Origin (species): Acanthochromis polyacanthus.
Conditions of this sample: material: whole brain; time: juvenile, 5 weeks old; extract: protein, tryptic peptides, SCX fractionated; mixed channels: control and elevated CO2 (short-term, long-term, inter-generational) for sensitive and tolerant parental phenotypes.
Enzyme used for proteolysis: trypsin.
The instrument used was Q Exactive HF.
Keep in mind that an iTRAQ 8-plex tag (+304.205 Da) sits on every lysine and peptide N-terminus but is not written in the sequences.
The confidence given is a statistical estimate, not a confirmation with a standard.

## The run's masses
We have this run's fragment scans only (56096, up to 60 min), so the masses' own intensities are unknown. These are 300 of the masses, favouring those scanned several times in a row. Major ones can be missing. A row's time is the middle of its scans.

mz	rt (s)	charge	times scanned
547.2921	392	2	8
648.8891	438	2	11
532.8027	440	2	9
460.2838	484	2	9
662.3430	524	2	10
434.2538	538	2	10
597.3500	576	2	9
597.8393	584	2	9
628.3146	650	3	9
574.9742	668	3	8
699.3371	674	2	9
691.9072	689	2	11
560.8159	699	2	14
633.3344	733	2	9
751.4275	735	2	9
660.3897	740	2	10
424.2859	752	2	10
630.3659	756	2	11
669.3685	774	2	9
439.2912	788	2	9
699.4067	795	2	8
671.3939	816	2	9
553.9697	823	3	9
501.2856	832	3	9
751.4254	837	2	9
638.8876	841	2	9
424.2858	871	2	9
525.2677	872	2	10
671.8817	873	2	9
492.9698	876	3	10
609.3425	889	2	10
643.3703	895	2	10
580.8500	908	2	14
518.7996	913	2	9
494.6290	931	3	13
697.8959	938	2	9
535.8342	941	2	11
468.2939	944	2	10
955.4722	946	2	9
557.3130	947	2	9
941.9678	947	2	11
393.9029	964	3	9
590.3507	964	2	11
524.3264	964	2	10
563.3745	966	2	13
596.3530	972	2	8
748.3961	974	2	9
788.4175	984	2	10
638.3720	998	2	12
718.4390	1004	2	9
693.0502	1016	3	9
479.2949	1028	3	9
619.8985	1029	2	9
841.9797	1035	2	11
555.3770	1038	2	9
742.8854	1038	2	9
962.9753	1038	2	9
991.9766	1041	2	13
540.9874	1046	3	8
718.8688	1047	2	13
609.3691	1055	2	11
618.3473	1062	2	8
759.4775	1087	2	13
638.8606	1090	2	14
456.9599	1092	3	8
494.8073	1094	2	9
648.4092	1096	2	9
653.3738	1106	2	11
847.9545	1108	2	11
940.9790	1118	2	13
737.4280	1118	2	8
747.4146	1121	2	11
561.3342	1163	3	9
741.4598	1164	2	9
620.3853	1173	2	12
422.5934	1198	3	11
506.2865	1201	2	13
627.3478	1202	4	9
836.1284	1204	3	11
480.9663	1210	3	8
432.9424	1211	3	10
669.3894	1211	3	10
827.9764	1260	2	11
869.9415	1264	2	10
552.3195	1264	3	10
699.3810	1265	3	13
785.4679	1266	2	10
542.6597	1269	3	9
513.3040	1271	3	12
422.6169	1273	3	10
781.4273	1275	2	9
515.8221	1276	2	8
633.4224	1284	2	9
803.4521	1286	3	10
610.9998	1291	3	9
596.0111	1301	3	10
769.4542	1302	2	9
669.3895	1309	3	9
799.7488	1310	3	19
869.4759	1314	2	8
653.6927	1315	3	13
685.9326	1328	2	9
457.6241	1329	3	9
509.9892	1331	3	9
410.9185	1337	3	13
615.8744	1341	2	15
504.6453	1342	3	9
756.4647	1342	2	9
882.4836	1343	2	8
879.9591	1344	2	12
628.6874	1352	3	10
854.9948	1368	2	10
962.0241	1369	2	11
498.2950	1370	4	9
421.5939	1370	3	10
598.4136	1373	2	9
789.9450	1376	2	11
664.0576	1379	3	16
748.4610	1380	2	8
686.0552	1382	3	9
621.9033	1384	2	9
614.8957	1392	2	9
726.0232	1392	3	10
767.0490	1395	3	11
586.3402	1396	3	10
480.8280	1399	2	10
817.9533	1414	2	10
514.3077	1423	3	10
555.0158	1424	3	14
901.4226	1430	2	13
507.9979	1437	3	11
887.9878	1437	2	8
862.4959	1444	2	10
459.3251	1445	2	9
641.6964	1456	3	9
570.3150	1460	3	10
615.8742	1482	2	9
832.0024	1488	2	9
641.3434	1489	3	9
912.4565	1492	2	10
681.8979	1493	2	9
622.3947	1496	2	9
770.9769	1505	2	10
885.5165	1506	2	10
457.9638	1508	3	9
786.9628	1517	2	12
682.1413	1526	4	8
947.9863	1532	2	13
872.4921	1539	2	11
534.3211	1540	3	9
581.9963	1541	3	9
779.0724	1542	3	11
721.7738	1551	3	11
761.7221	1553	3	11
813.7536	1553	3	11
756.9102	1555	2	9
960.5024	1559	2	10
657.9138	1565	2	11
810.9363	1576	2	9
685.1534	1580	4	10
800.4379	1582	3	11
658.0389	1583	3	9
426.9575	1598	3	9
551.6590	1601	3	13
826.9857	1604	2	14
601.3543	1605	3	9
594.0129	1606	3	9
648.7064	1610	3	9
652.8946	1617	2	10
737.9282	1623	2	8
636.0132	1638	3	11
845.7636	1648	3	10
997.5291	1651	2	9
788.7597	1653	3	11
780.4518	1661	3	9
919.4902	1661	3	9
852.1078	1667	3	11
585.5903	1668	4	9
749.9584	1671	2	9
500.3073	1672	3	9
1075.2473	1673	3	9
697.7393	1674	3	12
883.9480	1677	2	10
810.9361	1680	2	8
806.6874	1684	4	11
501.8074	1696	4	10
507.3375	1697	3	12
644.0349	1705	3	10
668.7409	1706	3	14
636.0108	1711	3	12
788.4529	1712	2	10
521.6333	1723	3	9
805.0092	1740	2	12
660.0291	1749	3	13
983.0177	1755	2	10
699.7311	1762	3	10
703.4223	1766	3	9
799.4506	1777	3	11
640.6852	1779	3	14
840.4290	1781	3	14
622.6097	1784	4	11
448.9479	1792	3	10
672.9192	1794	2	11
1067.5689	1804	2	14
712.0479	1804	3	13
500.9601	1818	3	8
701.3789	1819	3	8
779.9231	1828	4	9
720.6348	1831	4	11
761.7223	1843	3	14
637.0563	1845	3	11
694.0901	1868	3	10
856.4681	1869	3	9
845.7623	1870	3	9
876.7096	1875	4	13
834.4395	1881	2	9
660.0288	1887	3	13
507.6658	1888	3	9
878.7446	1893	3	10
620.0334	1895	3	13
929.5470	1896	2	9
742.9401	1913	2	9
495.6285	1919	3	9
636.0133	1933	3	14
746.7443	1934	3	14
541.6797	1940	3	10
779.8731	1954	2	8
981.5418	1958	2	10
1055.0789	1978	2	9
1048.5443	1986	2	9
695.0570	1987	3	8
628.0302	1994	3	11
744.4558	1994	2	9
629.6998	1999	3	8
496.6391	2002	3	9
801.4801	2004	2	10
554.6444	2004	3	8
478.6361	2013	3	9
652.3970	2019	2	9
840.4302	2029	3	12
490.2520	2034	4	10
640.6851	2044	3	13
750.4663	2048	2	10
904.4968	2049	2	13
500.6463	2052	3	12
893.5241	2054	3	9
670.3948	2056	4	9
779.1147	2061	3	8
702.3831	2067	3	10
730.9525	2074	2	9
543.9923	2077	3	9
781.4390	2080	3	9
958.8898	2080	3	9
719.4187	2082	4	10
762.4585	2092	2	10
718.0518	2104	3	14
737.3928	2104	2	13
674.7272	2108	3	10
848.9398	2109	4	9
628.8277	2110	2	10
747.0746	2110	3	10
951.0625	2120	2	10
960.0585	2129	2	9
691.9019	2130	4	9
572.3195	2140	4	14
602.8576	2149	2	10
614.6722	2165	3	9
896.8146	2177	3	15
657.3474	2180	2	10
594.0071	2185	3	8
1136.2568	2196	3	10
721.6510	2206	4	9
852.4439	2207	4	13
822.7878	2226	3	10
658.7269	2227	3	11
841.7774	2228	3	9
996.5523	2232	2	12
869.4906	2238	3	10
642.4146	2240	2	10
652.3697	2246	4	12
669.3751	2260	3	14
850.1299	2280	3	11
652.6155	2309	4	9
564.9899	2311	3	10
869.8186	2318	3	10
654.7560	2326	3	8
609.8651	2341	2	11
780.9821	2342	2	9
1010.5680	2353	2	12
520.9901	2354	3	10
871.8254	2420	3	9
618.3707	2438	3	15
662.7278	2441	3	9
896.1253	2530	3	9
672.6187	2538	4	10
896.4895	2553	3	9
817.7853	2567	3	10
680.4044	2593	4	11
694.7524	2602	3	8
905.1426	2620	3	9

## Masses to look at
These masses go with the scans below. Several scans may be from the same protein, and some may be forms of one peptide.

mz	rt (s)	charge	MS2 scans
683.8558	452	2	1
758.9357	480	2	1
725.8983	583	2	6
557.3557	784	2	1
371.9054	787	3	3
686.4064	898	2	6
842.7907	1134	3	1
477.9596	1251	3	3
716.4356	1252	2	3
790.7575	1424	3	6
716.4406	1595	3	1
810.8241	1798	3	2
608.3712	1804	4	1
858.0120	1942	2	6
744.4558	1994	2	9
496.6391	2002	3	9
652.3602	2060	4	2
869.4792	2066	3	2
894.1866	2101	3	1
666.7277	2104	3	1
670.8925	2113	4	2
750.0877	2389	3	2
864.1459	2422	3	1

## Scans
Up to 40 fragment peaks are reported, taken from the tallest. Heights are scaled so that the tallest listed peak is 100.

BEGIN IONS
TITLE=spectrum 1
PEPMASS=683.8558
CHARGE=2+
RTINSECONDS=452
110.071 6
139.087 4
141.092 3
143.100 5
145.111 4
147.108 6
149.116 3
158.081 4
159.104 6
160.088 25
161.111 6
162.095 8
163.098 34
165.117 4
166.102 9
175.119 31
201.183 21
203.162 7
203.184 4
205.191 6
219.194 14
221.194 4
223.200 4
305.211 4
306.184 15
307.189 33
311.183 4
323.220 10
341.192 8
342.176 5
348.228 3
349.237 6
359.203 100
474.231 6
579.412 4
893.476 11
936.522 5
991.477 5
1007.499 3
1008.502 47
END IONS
Peptide: GYRPDDPSR (0.90)
Annotated peaks: y1 (175.119), intact tag (305.211), y3-H2O (341.192), y3-NH3 (342.176), y3 (359.203), y4 (474.231), b5 (893.476), b6-NH3 (991.477), b6 (1008.502)

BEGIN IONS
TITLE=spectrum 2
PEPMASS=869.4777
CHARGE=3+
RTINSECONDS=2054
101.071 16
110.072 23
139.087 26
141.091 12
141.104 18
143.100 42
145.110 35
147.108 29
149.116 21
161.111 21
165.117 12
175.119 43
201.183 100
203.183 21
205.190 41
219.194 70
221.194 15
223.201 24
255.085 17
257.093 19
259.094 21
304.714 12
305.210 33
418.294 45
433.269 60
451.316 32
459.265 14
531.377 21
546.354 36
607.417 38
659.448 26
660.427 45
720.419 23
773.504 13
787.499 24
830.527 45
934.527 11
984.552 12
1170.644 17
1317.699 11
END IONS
Peptide: QLLQM[+15.9949]VQQFSVDFDKR (0.99)
Annotated peaks: imm(Q) (101.071), y1 (175.119), intact tag (305.210), b1 (433.269), b2 (546.354), y2 (607.417), b3 (659.448), b4 (787.499), b5 (934.527), y5 (984.552), y7 (1170.644), y8 (1317.699)

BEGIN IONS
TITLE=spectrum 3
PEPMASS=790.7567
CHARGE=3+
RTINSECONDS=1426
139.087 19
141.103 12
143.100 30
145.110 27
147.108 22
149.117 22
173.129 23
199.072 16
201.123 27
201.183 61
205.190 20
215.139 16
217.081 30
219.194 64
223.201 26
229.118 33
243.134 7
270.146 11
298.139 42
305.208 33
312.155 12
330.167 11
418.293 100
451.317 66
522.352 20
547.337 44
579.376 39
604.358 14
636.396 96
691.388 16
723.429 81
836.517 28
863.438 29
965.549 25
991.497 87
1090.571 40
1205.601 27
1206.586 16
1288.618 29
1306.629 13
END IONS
Peptide: IEGSGDQVDTVELSGGAK (0.99)
Annotated peaks: TV-CO internal (173.129), DT-H2O internal (199.072), TV internal (201.123), EL-CO internal (215.139), DT internal (217.081), VE internal (229.118), EL internal (243.134), TVE-H2O internal (312.155), TVE internal (330.167), b1 (418.293), y1 (451.317), y2 (522.352), b2 (547.337), y3 (579.376), b3 (604.358), y4 (636.396), b4 (691.388), y5 (723.429), y6 (836.517), b6 (863.438), y7 (965.549), b7 (991.497), b8 (1090.571), b9 (1205.601), b10-H2O (1288.618), b10 (1306.629)

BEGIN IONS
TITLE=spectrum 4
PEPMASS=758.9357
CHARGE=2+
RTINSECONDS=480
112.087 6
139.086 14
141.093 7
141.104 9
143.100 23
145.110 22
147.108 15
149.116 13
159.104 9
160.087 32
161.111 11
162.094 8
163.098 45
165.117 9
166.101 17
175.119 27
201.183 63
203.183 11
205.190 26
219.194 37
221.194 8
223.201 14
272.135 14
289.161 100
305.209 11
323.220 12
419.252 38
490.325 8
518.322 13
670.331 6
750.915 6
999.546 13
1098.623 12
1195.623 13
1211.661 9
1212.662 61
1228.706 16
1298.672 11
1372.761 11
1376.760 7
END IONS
Peptide: NVYKDNR (0.99)
Annotated peaks: imm(R-NH3) (112.087), y1 (175.119), y2-NH3 (272.135), y2 (289.161), intact tag (305.209), b1 (419.252), a2 (490.325), b2 (518.322), y5 (999.546), y6 (1098.623), b5 (1228.706)

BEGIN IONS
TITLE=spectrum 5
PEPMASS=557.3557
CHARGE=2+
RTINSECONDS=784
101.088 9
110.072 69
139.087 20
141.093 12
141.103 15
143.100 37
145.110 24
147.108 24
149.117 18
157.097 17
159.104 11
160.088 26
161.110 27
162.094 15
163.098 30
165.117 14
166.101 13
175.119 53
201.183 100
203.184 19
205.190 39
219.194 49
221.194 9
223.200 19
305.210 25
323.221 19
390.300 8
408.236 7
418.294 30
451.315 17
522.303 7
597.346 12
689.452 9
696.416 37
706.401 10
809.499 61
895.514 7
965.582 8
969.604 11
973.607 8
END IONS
Peptide: IVTAHIR (0.98)
Annotated peaks: imm(H) (110.072), y1 (175.119), intact tag (305.210), a1 (390.300), y3-NH3 (408.236), b1 (418.294), y5 (597.346), b4 (689.452), y6 (696.416)

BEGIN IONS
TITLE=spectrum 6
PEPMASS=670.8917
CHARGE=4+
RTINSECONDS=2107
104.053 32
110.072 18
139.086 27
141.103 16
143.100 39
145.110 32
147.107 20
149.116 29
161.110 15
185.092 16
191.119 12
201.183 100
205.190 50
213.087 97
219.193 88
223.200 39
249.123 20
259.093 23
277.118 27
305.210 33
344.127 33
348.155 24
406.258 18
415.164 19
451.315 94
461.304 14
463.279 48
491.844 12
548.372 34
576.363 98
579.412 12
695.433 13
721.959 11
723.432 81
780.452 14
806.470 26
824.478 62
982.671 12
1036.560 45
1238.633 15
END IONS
Peptide: TGLFTPDMAFEAIVKK (0.99)
Annotated peaks: imm(M) (104.053), PD-CO internal (185.092), PD internal (213.087), FT internal (249.123), FE internal (277.118), intact tag (305.210), PDM internal (344.127), AFE internal (348.155), b1 (406.258), PDMA internal (415.164), y1 (451.315), b2 (463.279), y3^2 (491.844), a3 (548.372), b3 (576.363), a4 (695.433), y7^2 (721.959), b4 (723.432), b5-H2O (806.470), b5 (824.478), b7 (1036.560), b9 (1238.633)

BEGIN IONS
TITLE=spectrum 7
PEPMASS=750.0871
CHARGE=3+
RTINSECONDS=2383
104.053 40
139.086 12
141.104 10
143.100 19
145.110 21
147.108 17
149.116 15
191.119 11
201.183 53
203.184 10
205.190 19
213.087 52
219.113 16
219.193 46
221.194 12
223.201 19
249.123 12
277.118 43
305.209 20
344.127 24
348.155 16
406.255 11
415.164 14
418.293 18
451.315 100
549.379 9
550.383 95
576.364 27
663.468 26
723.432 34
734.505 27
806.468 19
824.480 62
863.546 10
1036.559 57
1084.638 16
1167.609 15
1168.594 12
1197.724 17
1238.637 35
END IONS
Compared with scan 6, this peptide measures about 432.30 Da lighter. The peaks in common include that scan's b1, b3, b4, b5, b7, b9 and y1.
Peptide: TGLFTPDMAFEAIVK (0.99)
Annotated peaks: imm(M) (104.053), AF-CO internal (191.119), PD internal (213.087), AF internal (219.113), FT internal (249.123), FE internal (277.118), intact tag (305.209), PDM internal (344.127), AFE internal (348.155), b1 (406.255), PDMA internal (415.164), y1 (451.315), y2 (550.383), b3 (576.364), y3 (663.468), b4 (723.432), y4 (734.505), b5-H2O (806.468), b5 (824.480), y5 (863.546), b7 (1036.559), b9 (1238.637)

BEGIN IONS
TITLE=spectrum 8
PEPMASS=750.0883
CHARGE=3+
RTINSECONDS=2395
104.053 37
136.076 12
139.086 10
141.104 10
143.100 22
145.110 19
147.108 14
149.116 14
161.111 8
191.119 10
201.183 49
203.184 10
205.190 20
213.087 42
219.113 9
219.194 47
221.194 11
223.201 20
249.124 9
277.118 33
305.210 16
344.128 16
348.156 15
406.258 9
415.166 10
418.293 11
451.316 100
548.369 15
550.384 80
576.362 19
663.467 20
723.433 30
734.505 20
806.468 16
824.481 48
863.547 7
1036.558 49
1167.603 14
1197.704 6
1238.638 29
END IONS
The same precursor as scan 7 and at about the same time. Recurring here: scan 7's b5, b7, b9, y1, y2, y3, y4 and y5.
Peptide: TGLFTPDMAFEAIVK (0.99)
Annotated peaks: imm(M) (104.053), AF-CO internal (191.119), PD internal (213.087), AF internal (219.113), FT internal (249.124), FE internal (277.118), intact tag (305.210), PDM internal (344.128), AFE internal (348.156), b1 (406.258), PDMA internal (415.166), y1 (451.316), a3 (548.369), y2 (550.384), b3 (576.362), y3 (663.467), b4 (723.433), y4 (734.505), b5-H2O (806.468), b5 (824.481), y5 (863.547), b7 (1036.558), b8 (1167.603), b9 (1238.638)

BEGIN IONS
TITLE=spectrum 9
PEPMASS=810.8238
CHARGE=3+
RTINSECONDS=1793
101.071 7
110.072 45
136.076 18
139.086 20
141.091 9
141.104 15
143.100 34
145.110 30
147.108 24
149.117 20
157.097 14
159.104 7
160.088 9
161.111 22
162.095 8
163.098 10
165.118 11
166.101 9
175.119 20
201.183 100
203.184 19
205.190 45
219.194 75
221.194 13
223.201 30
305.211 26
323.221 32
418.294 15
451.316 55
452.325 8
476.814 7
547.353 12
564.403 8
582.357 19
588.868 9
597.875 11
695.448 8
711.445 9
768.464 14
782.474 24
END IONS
Peptide: KGWLTINNISIMK (0.99)
Annotated peaks: intact tag (305.211), y1 (451.316), b4^2 (547.353), y2 (582.357), b5-H2O^2 (588.868), b5^2 (597.875), y3 (695.448), b7^2 (711.445), b8^2 (768.464), y4 (782.474)

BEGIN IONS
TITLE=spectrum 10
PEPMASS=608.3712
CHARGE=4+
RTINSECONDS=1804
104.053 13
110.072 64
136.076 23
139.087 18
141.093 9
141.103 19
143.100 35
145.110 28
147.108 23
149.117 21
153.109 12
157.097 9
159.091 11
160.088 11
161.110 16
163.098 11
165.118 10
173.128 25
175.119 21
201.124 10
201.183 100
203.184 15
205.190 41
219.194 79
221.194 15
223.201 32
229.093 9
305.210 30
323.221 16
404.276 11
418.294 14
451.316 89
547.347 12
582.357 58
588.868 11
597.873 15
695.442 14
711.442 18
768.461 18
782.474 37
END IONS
Same neutral mass as scan 9, in a different charge state and at about the same time. The peaks in common include that scan's b4^2, b5^2, b7^2, b8^2, y1, y2, y3 and y4.
Peptide: KGWLTINNISIMK (0.99)
Annotated peaks: imm(M) (104.053), imm(W) (159.091), intact tag (305.210), y1 (451.316), b4^2 (547.347), y2 (582.357), b5-H2O^2 (588.868), b5^2 (597.873), y3 (695.442), b7^2 (711.442), b8^2 (768.461), y4 (782.474)

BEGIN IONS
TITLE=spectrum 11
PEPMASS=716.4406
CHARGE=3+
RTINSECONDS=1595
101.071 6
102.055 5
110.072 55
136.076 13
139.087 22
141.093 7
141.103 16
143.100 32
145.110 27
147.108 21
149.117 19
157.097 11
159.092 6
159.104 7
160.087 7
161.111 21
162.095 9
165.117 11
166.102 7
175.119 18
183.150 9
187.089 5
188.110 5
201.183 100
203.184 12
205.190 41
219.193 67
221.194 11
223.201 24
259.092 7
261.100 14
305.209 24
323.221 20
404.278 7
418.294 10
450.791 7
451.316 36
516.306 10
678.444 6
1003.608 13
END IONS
Peptide: KYMLPLDNLK (0.90)
Annotated peaks: imm(Y) (136.076), intact tag (305.209), b2^2 (450.791), y1 (451.316), b3^2 (516.306), y3 (678.444), y6 (1003.608)

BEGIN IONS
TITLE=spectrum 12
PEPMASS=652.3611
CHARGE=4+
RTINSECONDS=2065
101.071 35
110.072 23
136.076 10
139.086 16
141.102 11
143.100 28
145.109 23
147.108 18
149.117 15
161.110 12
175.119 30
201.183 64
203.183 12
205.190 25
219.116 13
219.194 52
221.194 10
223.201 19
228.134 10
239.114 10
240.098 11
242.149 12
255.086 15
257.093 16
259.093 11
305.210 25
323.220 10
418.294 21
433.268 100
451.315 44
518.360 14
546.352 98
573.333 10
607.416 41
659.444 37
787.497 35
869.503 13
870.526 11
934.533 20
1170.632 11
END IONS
Same neutral mass as scan 2, in a different charge state and at about the same time. The peaks in common include that scan's b1, b2, b3, b4, b5, y1, y2 and y7.
Peptide: QLLQM[+15.9949]VQQFSVDFDKR (0.99)
Annotated peaks: imm(Q) (101.071), y1 (175.119), VQ internal (228.134), LQ internal (242.149), intact tag (305.210), b1 (433.268), a2 (518.360), b2 (546.352), y2 (607.416), b3 (659.444), b4 (787.497), y4 (869.503), b5-CH4SO (870.526), b5 (934.533), y7 (1170.632)

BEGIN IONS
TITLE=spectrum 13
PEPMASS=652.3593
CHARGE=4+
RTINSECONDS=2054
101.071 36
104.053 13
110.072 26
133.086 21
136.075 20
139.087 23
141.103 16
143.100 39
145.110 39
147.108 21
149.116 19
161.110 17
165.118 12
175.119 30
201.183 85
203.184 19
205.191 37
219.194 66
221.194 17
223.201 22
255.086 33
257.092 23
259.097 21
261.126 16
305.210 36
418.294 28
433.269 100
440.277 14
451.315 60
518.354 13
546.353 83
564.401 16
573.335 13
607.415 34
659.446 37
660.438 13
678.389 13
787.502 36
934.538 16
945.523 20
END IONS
Same neutral mass as scan 2, at another charge and at about the same time. Recurring here: that scan's b1, b2, b3, b4, b5, y1 and y2.
Peptide: QLLQM[+15.9949]VQQFSVDFDKR (0.90)
Annotated peaks: imm(Q) (101.071), imm(M) (104.053), y1 (175.119), b1 (433.269), a2 (518.354), b2 (546.353), y2 (607.415), b3 (659.446), b4 (787.502), b5 (934.538)

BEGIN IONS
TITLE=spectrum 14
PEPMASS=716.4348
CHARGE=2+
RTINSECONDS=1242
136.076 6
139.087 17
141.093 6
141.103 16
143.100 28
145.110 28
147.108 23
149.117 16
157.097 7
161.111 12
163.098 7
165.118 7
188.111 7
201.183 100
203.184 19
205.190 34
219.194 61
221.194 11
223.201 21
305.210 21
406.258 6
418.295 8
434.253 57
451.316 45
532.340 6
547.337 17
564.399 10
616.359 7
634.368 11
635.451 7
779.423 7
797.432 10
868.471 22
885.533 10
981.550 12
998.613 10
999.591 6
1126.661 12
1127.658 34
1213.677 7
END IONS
Peptide: EISYAIK (0.99)
Annotated peaks: imm(Y) (136.076), intact tag (305.210), a1 (406.258), b1 (434.253), y1 (451.316), b2 (547.337), y2 (564.399), b3-H2O (616.359), b3 (634.368), b4-H2O (779.423), b4 (797.432), b5 (868.471), y5 (885.533), b6 (981.550), y6 (998.613)

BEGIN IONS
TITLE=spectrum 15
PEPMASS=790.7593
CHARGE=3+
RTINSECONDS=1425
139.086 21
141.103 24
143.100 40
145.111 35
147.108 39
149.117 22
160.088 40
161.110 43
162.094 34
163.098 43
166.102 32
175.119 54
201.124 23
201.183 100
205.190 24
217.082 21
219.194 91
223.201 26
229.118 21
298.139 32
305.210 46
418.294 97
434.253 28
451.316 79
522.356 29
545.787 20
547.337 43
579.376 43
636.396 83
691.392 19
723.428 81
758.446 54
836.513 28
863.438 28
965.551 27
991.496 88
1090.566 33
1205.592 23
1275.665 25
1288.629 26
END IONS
The same precursor as scan 3 and at about the same time. The peaks in common include scan 3's b9, y1, y2, y3, y4, y5, y6 and y7.
Peptide: IEGSGDQVDTVELSGGAK (0.99)
Annotated peaks: TV internal (201.124), DT internal (217.082), VE internal (229.118), intact tag (305.210), b1 (418.294), y1 (451.316), y2 (522.356), b2 (547.337), y3 (579.376), y4 (636.396), b4 (691.392), y5 (723.428), y6 (836.513), b6 (863.438), y7 (965.551), b7 (991.496), b8 (1090.566), b9 (1205.592), b10-H2O (1288.629)

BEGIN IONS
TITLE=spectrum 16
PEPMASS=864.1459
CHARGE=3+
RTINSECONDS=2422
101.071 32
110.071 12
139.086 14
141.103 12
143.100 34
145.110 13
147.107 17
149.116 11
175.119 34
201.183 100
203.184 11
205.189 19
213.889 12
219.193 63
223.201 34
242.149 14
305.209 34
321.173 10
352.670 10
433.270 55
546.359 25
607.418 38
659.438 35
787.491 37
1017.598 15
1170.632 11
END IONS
Against scan 13, the neutral mass is about 15.99 Da lighter. The peaks in common include scan 13's b1, b2, b3, b4, y1 and y2.
Peptide: QLLQMVQQFSVDFDKR (0.99)
Annotated peaks: imm(Q) (101.071), y1 (175.119), b1 (433.270), b2 (546.359), y2 (607.418), b3 (659.438), b4 (787.491), b6 (1017.598), y7 (1170.632)

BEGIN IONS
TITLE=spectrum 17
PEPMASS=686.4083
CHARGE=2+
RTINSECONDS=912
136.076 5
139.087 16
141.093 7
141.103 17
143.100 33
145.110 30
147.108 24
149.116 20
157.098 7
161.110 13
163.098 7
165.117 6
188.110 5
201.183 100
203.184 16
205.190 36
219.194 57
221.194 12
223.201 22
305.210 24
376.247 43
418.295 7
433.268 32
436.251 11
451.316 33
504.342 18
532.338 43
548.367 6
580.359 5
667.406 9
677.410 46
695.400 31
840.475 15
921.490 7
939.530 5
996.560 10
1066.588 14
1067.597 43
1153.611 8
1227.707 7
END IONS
Peptide: AGVYPEK (0.99)
Annotated peaks: imm(Y) (136.076), intact tag (305.210), b1 (376.247), b2 (433.268), y1 (451.316), a3 (504.342), b3 (532.338), y2 (580.359), a4 (667.406), y3 (677.410), b4 (695.400), y4 (840.475), b6 (921.490), y5 (939.530), y6 (996.560)

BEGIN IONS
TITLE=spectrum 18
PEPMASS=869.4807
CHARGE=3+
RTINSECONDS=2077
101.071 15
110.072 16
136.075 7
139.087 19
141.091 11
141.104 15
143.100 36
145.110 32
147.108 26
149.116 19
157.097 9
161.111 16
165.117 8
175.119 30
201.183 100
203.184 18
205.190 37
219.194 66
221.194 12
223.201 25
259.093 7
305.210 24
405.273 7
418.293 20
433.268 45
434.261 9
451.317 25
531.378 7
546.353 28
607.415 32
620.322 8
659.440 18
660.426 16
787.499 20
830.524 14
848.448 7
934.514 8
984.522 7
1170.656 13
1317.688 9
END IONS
Same neutral mass as scan 12, in a different charge state and at about the same time. Recurring here: that scan's b1, b2, b3, b4, y1, y2 and y7.
Peptide: QLLQM[+15.9949]VQQFSVDFDKR (0.99)
Annotated peaks: imm(Q) (101.071), y1 (175.119), intact tag (305.210), a1 (405.273), b1 (433.268), b2 (546.353), y2 (607.415), b3 (659.440), b4 (787.499), y7 (1170.656), y8 (1317.688)

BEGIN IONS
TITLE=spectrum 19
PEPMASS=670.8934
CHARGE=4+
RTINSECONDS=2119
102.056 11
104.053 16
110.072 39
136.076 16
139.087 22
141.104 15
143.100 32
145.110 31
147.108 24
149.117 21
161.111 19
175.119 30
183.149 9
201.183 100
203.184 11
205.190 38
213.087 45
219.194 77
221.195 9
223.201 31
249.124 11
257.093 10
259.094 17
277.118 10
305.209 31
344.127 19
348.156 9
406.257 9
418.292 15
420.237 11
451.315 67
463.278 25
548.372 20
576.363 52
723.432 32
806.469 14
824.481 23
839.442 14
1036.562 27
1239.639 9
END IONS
Same precursor as scan 6 and at about the same time. Shared peaks include that scan's b1, b2, b3, b4, b5, b7 and y1.
Peptide: TGLFTPDMAFEAIVKK (0.90)
Annotated peaks: imm(E) (102.056), imm(M) (104.053), intact tag (305.209), PDM internal (344.127), AFE internal (348.156), b1 (406.257), y1 (451.315), b2 (463.278), a3 (548.372), b3 (576.363), b4 (723.432), b5-H2O (806.469), b5 (824.481), b7 (1036.562)

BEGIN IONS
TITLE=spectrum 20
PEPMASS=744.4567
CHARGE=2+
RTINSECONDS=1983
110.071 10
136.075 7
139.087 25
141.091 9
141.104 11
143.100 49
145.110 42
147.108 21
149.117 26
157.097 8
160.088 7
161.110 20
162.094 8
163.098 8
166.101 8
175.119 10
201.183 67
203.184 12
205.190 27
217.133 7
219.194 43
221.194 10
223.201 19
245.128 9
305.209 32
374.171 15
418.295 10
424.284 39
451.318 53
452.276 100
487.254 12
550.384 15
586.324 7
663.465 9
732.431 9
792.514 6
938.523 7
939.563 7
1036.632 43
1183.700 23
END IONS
Peptide: FPFELVK (0.99)
Annotated peaks: intact tag (305.209), PFE internal (374.171), a1 (424.284), y1 (451.318), b1 (452.276), PFEL internal (487.254), y2 (550.384), PFELV internal (586.324), y3 (663.465), y4 (792.514), b5 (938.523), y6 (1036.632)

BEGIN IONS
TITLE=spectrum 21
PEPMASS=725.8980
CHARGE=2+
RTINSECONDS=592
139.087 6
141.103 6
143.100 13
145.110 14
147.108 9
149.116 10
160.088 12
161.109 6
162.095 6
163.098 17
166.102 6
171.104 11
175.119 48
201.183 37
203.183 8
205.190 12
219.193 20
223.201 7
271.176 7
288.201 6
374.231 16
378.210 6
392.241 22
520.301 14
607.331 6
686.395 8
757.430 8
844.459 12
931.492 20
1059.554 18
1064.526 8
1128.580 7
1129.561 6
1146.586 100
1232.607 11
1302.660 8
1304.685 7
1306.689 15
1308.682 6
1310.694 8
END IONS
Peptide: SQSSAGNQVIR (0.99)
Annotated peaks: y1 (175.119), y2-NH3 (271.176), y2 (288.201), b1 (392.241), b2 (520.301), b3 (607.331), y6 (686.395), y7 (757.430), y8 (844.459), y9 (931.492), y10 (1059.554), b8 (1064.526)

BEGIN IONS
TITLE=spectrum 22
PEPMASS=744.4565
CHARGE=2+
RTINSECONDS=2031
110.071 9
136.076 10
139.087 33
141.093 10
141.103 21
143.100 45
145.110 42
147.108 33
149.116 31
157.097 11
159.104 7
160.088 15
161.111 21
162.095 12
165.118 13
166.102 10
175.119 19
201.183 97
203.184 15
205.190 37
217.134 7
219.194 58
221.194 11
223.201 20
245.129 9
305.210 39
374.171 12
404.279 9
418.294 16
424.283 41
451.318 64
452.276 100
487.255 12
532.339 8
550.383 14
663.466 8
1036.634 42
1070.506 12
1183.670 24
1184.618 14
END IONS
The same precursor as scan 20. Shared peaks include that scan's b1, y1, y2, y3 and y6.
Peptide: FPFELVK (0.95)
Annotated peaks: intact tag (305.210), PFE internal (374.171), a1 (424.283), y1 (451.318), b1 (452.276), PFEL internal (487.255), y2 (550.383), y3 (663.466), y6 (1036.634)

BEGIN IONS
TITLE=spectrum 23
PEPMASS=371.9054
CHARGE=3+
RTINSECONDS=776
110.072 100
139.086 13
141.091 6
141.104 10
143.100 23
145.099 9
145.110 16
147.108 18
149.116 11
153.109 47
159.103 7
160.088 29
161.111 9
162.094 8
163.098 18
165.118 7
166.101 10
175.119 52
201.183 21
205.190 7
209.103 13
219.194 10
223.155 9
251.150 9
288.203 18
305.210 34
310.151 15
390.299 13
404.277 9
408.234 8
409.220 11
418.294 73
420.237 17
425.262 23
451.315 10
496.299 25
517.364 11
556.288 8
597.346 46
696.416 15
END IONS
Same neutral mass as scan 5, in a different charge state and at about the same time. Recurring here: scan 5's b1, y1, y5 and y6.
Peptide: IVTAHIR (0.99)
Annotated peaks: imm(H) (110.072), y1 (175.119), AH internal (209.103), HI-CO internal (223.155), HI internal (251.150), y2 (288.203), intact tag (305.210), TAH internal (310.151), a1 (390.299), y3-NH3 (408.234), VTAH internal (409.220), b1 (418.294), y3 (425.262), y4 (496.299), b2 (517.364), y5 (597.346), y6 (696.416)

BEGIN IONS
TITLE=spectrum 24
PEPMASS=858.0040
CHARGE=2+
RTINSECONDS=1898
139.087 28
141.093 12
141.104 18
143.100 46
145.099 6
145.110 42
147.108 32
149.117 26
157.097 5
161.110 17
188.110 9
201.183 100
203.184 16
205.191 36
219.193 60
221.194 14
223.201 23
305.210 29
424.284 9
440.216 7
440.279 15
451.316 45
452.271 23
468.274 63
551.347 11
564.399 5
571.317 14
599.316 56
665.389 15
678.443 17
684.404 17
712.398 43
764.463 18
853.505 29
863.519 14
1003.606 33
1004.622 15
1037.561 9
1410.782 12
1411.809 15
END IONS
Compared with scan 11, the neutral mass is about 432.31 Da lighter. Shared peaks include scan 11's y1, y3 and y6.
Peptide: YMLPLDNLK (0.99)
Annotated peaks: intact tag (305.210), PLDN internal (440.216), a1 (440.279), y1 (451.316), b1 (468.274), y2 (564.399), a2 (571.317), b2 (599.316), y3 (678.443), a3 (684.404), b3 (712.398), y6 (1003.606), b6 (1037.561)

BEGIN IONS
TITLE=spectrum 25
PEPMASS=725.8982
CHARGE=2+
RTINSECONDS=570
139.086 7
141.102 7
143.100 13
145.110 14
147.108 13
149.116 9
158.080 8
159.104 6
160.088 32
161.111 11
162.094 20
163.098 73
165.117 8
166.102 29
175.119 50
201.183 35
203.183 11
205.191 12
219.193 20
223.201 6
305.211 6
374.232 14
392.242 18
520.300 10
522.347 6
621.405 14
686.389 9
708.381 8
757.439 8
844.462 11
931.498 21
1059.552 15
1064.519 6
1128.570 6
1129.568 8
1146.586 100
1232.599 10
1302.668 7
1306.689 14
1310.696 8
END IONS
The same precursor as scan 21 and at about the same time. Shared peaks include scan 21's b2, b8, y1, y6, y7, y8, y9 and y10.
Peptide: SQSSAGNQVIR (0.99)
Annotated peaks: y1 (175.119), intact tag (305.211), b1 (392.242), b2 (520.300), y6 (686.389), y7 (757.439), y8 (844.462), y9 (931.498), y10 (1059.552), b8 (1064.519), b9-NH3 (1146.586)

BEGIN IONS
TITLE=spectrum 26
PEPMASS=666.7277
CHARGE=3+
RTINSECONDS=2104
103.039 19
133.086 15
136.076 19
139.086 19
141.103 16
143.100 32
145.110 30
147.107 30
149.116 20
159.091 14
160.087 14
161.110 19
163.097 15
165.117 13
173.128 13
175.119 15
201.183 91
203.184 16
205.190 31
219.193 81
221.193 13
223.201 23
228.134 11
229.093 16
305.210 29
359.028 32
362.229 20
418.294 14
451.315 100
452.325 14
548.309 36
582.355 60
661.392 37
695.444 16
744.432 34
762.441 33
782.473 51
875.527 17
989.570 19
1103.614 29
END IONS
Relative to scan 9, this peptide measures about 432.29 Da lighter. The peaks in common include scan 9's y1, y2, y3 and y4.
Peptide: GWLTINNISIMK (0.99)
Annotated peaks: imm(W) (159.091), IN internal (228.134), NN internal (229.093), intact tag (305.210), b1 (362.229), y1 (451.315), b2 (548.309), y2 (582.355), b3 (661.392), y3 (695.444), b4-H2O (744.432), b4 (762.441), y4 (782.473), b5 (875.527), b6 (989.570), b7 (1103.614)

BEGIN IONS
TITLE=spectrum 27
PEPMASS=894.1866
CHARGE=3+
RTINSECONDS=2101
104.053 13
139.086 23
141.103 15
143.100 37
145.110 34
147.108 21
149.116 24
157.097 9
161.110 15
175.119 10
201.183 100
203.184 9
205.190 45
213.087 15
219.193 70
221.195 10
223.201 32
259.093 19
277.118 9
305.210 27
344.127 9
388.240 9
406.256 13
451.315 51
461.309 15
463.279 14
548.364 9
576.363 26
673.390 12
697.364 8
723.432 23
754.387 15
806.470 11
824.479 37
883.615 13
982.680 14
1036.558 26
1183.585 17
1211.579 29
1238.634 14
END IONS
The same neutral mass as scan 6, in a different charge state and at about the same time. Shared peaks include that scan's b1, b2, b3, b4, b5, b7, b9 and y1.
Peptide: TGLFTPDMAFEAIVKK (0.99)
Annotated peaks: imm(M) (104.053), intact tag (305.210), PDM internal (344.127), b1 (406.256), y1 (451.315), b2 (463.279), a3 (548.364), b3 (576.363), b4 (723.432), b5-H2O (806.470), b5 (824.479), y2 (883.615), y3 (982.680), b7 (1036.558), b9 (1238.634)

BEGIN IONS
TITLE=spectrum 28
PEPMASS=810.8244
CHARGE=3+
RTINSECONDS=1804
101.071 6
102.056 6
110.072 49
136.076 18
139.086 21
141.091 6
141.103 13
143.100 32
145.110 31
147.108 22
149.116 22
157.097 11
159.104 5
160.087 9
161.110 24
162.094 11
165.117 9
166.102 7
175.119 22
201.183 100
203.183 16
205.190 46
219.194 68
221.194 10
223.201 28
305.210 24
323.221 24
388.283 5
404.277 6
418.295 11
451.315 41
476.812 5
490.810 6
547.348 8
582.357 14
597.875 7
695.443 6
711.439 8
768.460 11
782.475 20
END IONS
The same precursor as scan 9 and at about the same time. Recurring here: that scan's b4^2, b5^2, b7^2, b8^2, y1, y2, y3 and y4.
Peptide: KGWLTINNISIMK (0.99)
Annotated peaks: intact tag (305.210), y1 (451.315), b3^2 (490.810), b4^2 (547.348), y2 (582.357), b5^2 (597.875), y3 (695.443), b7^2 (711.439), b8^2 (768.460), y4 (782.475)

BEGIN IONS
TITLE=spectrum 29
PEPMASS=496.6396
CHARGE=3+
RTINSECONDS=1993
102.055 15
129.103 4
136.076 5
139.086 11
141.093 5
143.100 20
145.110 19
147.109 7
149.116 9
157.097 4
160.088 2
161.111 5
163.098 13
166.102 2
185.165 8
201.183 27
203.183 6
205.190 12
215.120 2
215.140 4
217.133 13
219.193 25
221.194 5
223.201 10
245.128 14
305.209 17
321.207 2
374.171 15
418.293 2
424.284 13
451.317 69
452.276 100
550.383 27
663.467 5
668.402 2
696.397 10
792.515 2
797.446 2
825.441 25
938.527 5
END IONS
Same neutral mass as scan 22, in a different charge state. Recurring here: that scan's b1, y1, y2 and y3.
Peptide: FPFELVK (0.99)
Annotated peaks: imm(E) (102.055), PF-CO internal (217.133), PF internal (245.128), intact tag (305.209), PFE internal (374.171), a1 (424.284), y1 (451.317), b1 (452.276), y2 (550.383), y3 (663.467), a3 (668.402), b3 (696.397), y4 (792.515), a4 (797.446), b4 (825.441), b5 (938.527)

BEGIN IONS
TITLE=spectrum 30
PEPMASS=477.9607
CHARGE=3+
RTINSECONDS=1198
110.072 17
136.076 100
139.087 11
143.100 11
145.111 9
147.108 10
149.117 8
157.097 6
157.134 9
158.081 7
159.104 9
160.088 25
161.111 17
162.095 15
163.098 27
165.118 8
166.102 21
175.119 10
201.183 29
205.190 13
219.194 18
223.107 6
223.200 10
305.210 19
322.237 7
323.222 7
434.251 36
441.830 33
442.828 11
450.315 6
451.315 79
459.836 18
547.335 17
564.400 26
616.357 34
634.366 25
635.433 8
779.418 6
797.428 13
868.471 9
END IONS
The same neutral mass as scan 14, in a different charge state. The peaks in common include scan 14's b1, b2, b3, b4, b5, y1 and y2.
Peptide: EISYAIK (0.99)
Annotated peaks: imm(Y) (136.076), intact tag (305.210), b1 (434.251), y1 (451.315), b2 (547.335), y2 (564.400), b3-H2O (616.357), b3 (634.366), y3 (635.433), b4-H2O (779.418), b4 (797.428), b5 (868.471)

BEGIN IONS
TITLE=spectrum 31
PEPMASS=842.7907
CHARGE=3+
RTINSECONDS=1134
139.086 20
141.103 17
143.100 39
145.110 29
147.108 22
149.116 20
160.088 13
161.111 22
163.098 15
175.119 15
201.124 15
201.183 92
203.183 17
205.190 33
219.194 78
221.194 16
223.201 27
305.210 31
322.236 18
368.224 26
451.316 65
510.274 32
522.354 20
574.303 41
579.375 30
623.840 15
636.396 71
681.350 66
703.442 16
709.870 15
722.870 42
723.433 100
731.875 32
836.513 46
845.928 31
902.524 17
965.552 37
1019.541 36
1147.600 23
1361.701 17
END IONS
Relative to scan 15, the neutral mass is about 156.09 Da heavier. Shared peaks include scan 15's y1, y2, y3, y4, y5, y6 and y7. Moved by the same mass: scan 15's b2 to 703.442 (b3 here), b6 to 1019.541 (b7 here), b7 to 1147.600 (b8 here), b9 to 1361.701 (b10 here).
Peptide: RIEGSGDQVDTVELSGGAK (0.99)
Annotated peaks: TV internal (201.124), intact tag (305.210), y1 (451.316), b7^2 (510.274), y2 (522.354), b8^2 (574.303), y3 (579.375), b9^2 (623.840), y4 (636.396), b10^2 (681.350), b3 (703.442), b11-H2O^2 (722.870), y5 (723.433), b11^2 (731.875), y6 (836.513), b13^2 (845.928), y7 (965.552), b7 (1019.541), b8 (1147.600), b10 (1361.701)

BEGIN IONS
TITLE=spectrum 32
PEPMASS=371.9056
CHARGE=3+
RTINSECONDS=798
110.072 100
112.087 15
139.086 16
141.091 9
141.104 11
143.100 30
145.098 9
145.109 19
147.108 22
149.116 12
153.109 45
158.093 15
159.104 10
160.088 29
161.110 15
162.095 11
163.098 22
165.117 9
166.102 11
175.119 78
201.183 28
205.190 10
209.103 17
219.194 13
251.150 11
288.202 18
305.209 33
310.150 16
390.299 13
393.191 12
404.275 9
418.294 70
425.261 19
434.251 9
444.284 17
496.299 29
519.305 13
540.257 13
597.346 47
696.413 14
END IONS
The same precursor as scan 23 and at about the same time. The peaks in common include that scan's b1, y1, y2, y3, y4, y5 and y6.
Peptide: IVTAHIR (0.99)
Annotated peaks: imm(H) (110.072), imm(R-NH3) (112.087), y1-NH3 (158.093), y1 (175.119), AH internal (209.103), HI internal (251.150), y2 (288.202), TAH internal (310.150), a1 (390.299), b1 (418.294), y3 (425.261), y4 (496.299), y5 (597.346), y6 (696.413)

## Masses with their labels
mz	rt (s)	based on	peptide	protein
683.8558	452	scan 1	GYRPDDPSR	Interferon-induced GTP-binding protein Mx (A0A3Q1GSW4)
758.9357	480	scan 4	NVYKDNR	Interferon-induced GTP-binding protein Mx (A0A3Q1GSW4)
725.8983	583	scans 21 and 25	SQSSAGNQVIR	Interferon-induced GTP-binding protein Mx (A0A3Q1GSW4)
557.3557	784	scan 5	IVTAHIR	Interferon-induced GTP-binding protein Mx (A0A3Q1GSW4)
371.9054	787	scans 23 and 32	IVTAHIR	Interferon-induced GTP-binding protein Mx (A0A3Q1GSW4)
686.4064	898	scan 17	AGVYPEK	Interferon-induced GTP-binding protein Mx (A0A3Q1GSW4)
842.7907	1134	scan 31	RIEGSGDQVDTVELSGGAK	Interferon-induced GTP-binding protein Mx (A0A3Q1GSW4)
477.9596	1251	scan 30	EISYAIK	Interferon-induced GTP-binding protein Mx (A0A3Q1GSW4)
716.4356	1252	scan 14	EISYAIK	Interferon-induced GTP-binding protein Mx (A0A3Q1GSW4)
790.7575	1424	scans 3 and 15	IEGSGDQVDTVELSGGAK	Interferon-induced GTP-binding protein Mx (A0A3Q1GSW4)
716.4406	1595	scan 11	KYMLPLDNLK	Interferon-induced GTP-binding protein Mx (A0A3Q1GSW4)
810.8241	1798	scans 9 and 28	KGWLTINNISIMK	Interferon-induced GTP-binding protein Mx (A0A3Q1GSW4)
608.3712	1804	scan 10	KGWLTINNISIMK	Interferon-induced GTP-binding protein Mx (A0A3Q1GSW4)
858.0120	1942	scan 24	YMLPLDNLK	Interferon-induced GTP-binding protein Mx (A0A3Q1GSW4)
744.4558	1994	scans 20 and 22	FPFELVK	Interferon-induced GTP-binding protein Mx (A0A3Q1GSW4)
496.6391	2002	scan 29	FPFELVK	Interferon-induced GTP-binding protein Mx (A0A3Q1GSW4)
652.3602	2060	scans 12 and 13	QLLQM[+15.9949]VQQFSVDFDKR	Interferon-induced GTP-binding protein Mx (A0A3Q1GSW4)
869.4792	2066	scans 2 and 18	QLLQM[+15.9949]VQQFSVDFDKR	Interferon-induced GTP-binding protein Mx (A0A3Q1GSW4)
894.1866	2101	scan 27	TGLFTPDMAFEAIVKK	Interferon-induced GTP-binding protein Mx (A0A3Q1GSW4)
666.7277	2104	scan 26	GWLTINNISIMK	Interferon-induced GTP-binding protein Mx (A0A3Q1GSW4)
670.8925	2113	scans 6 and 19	TGLFTPDMAFEAIVKK	Interferon-induced GTP-binding protein Mx (A0A3Q1GSW4)
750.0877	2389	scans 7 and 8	TGLFTPDMAFEAIVK	Interferon-induced GTP-binding protein Mx (A0A3Q1GSW4)
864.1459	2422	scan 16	QLLQMVQQFSVDFDKR	Interferon-induced GTP-binding protein Mx (A0A3Q1GSW4)

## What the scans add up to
- Scans 1, 2, 3, 4, 5, 6, 7, 8, 9, 10, 11, 12, 13, 14, 15, 16, 17, 18, 19, 20, 21, 22, 23, 24, 25, 26, 27, 28, 29, 30, 31 and 32: 16 peptides of Interferon-induced GTP-binding protein Mx (A0A3Q1GSW4). These scans cover residues 316-324, 328-361, 370-376, 387-393, 400-415, 459-465, 509-532, 559-568, 592-598 and 620-626 of its 834 residues.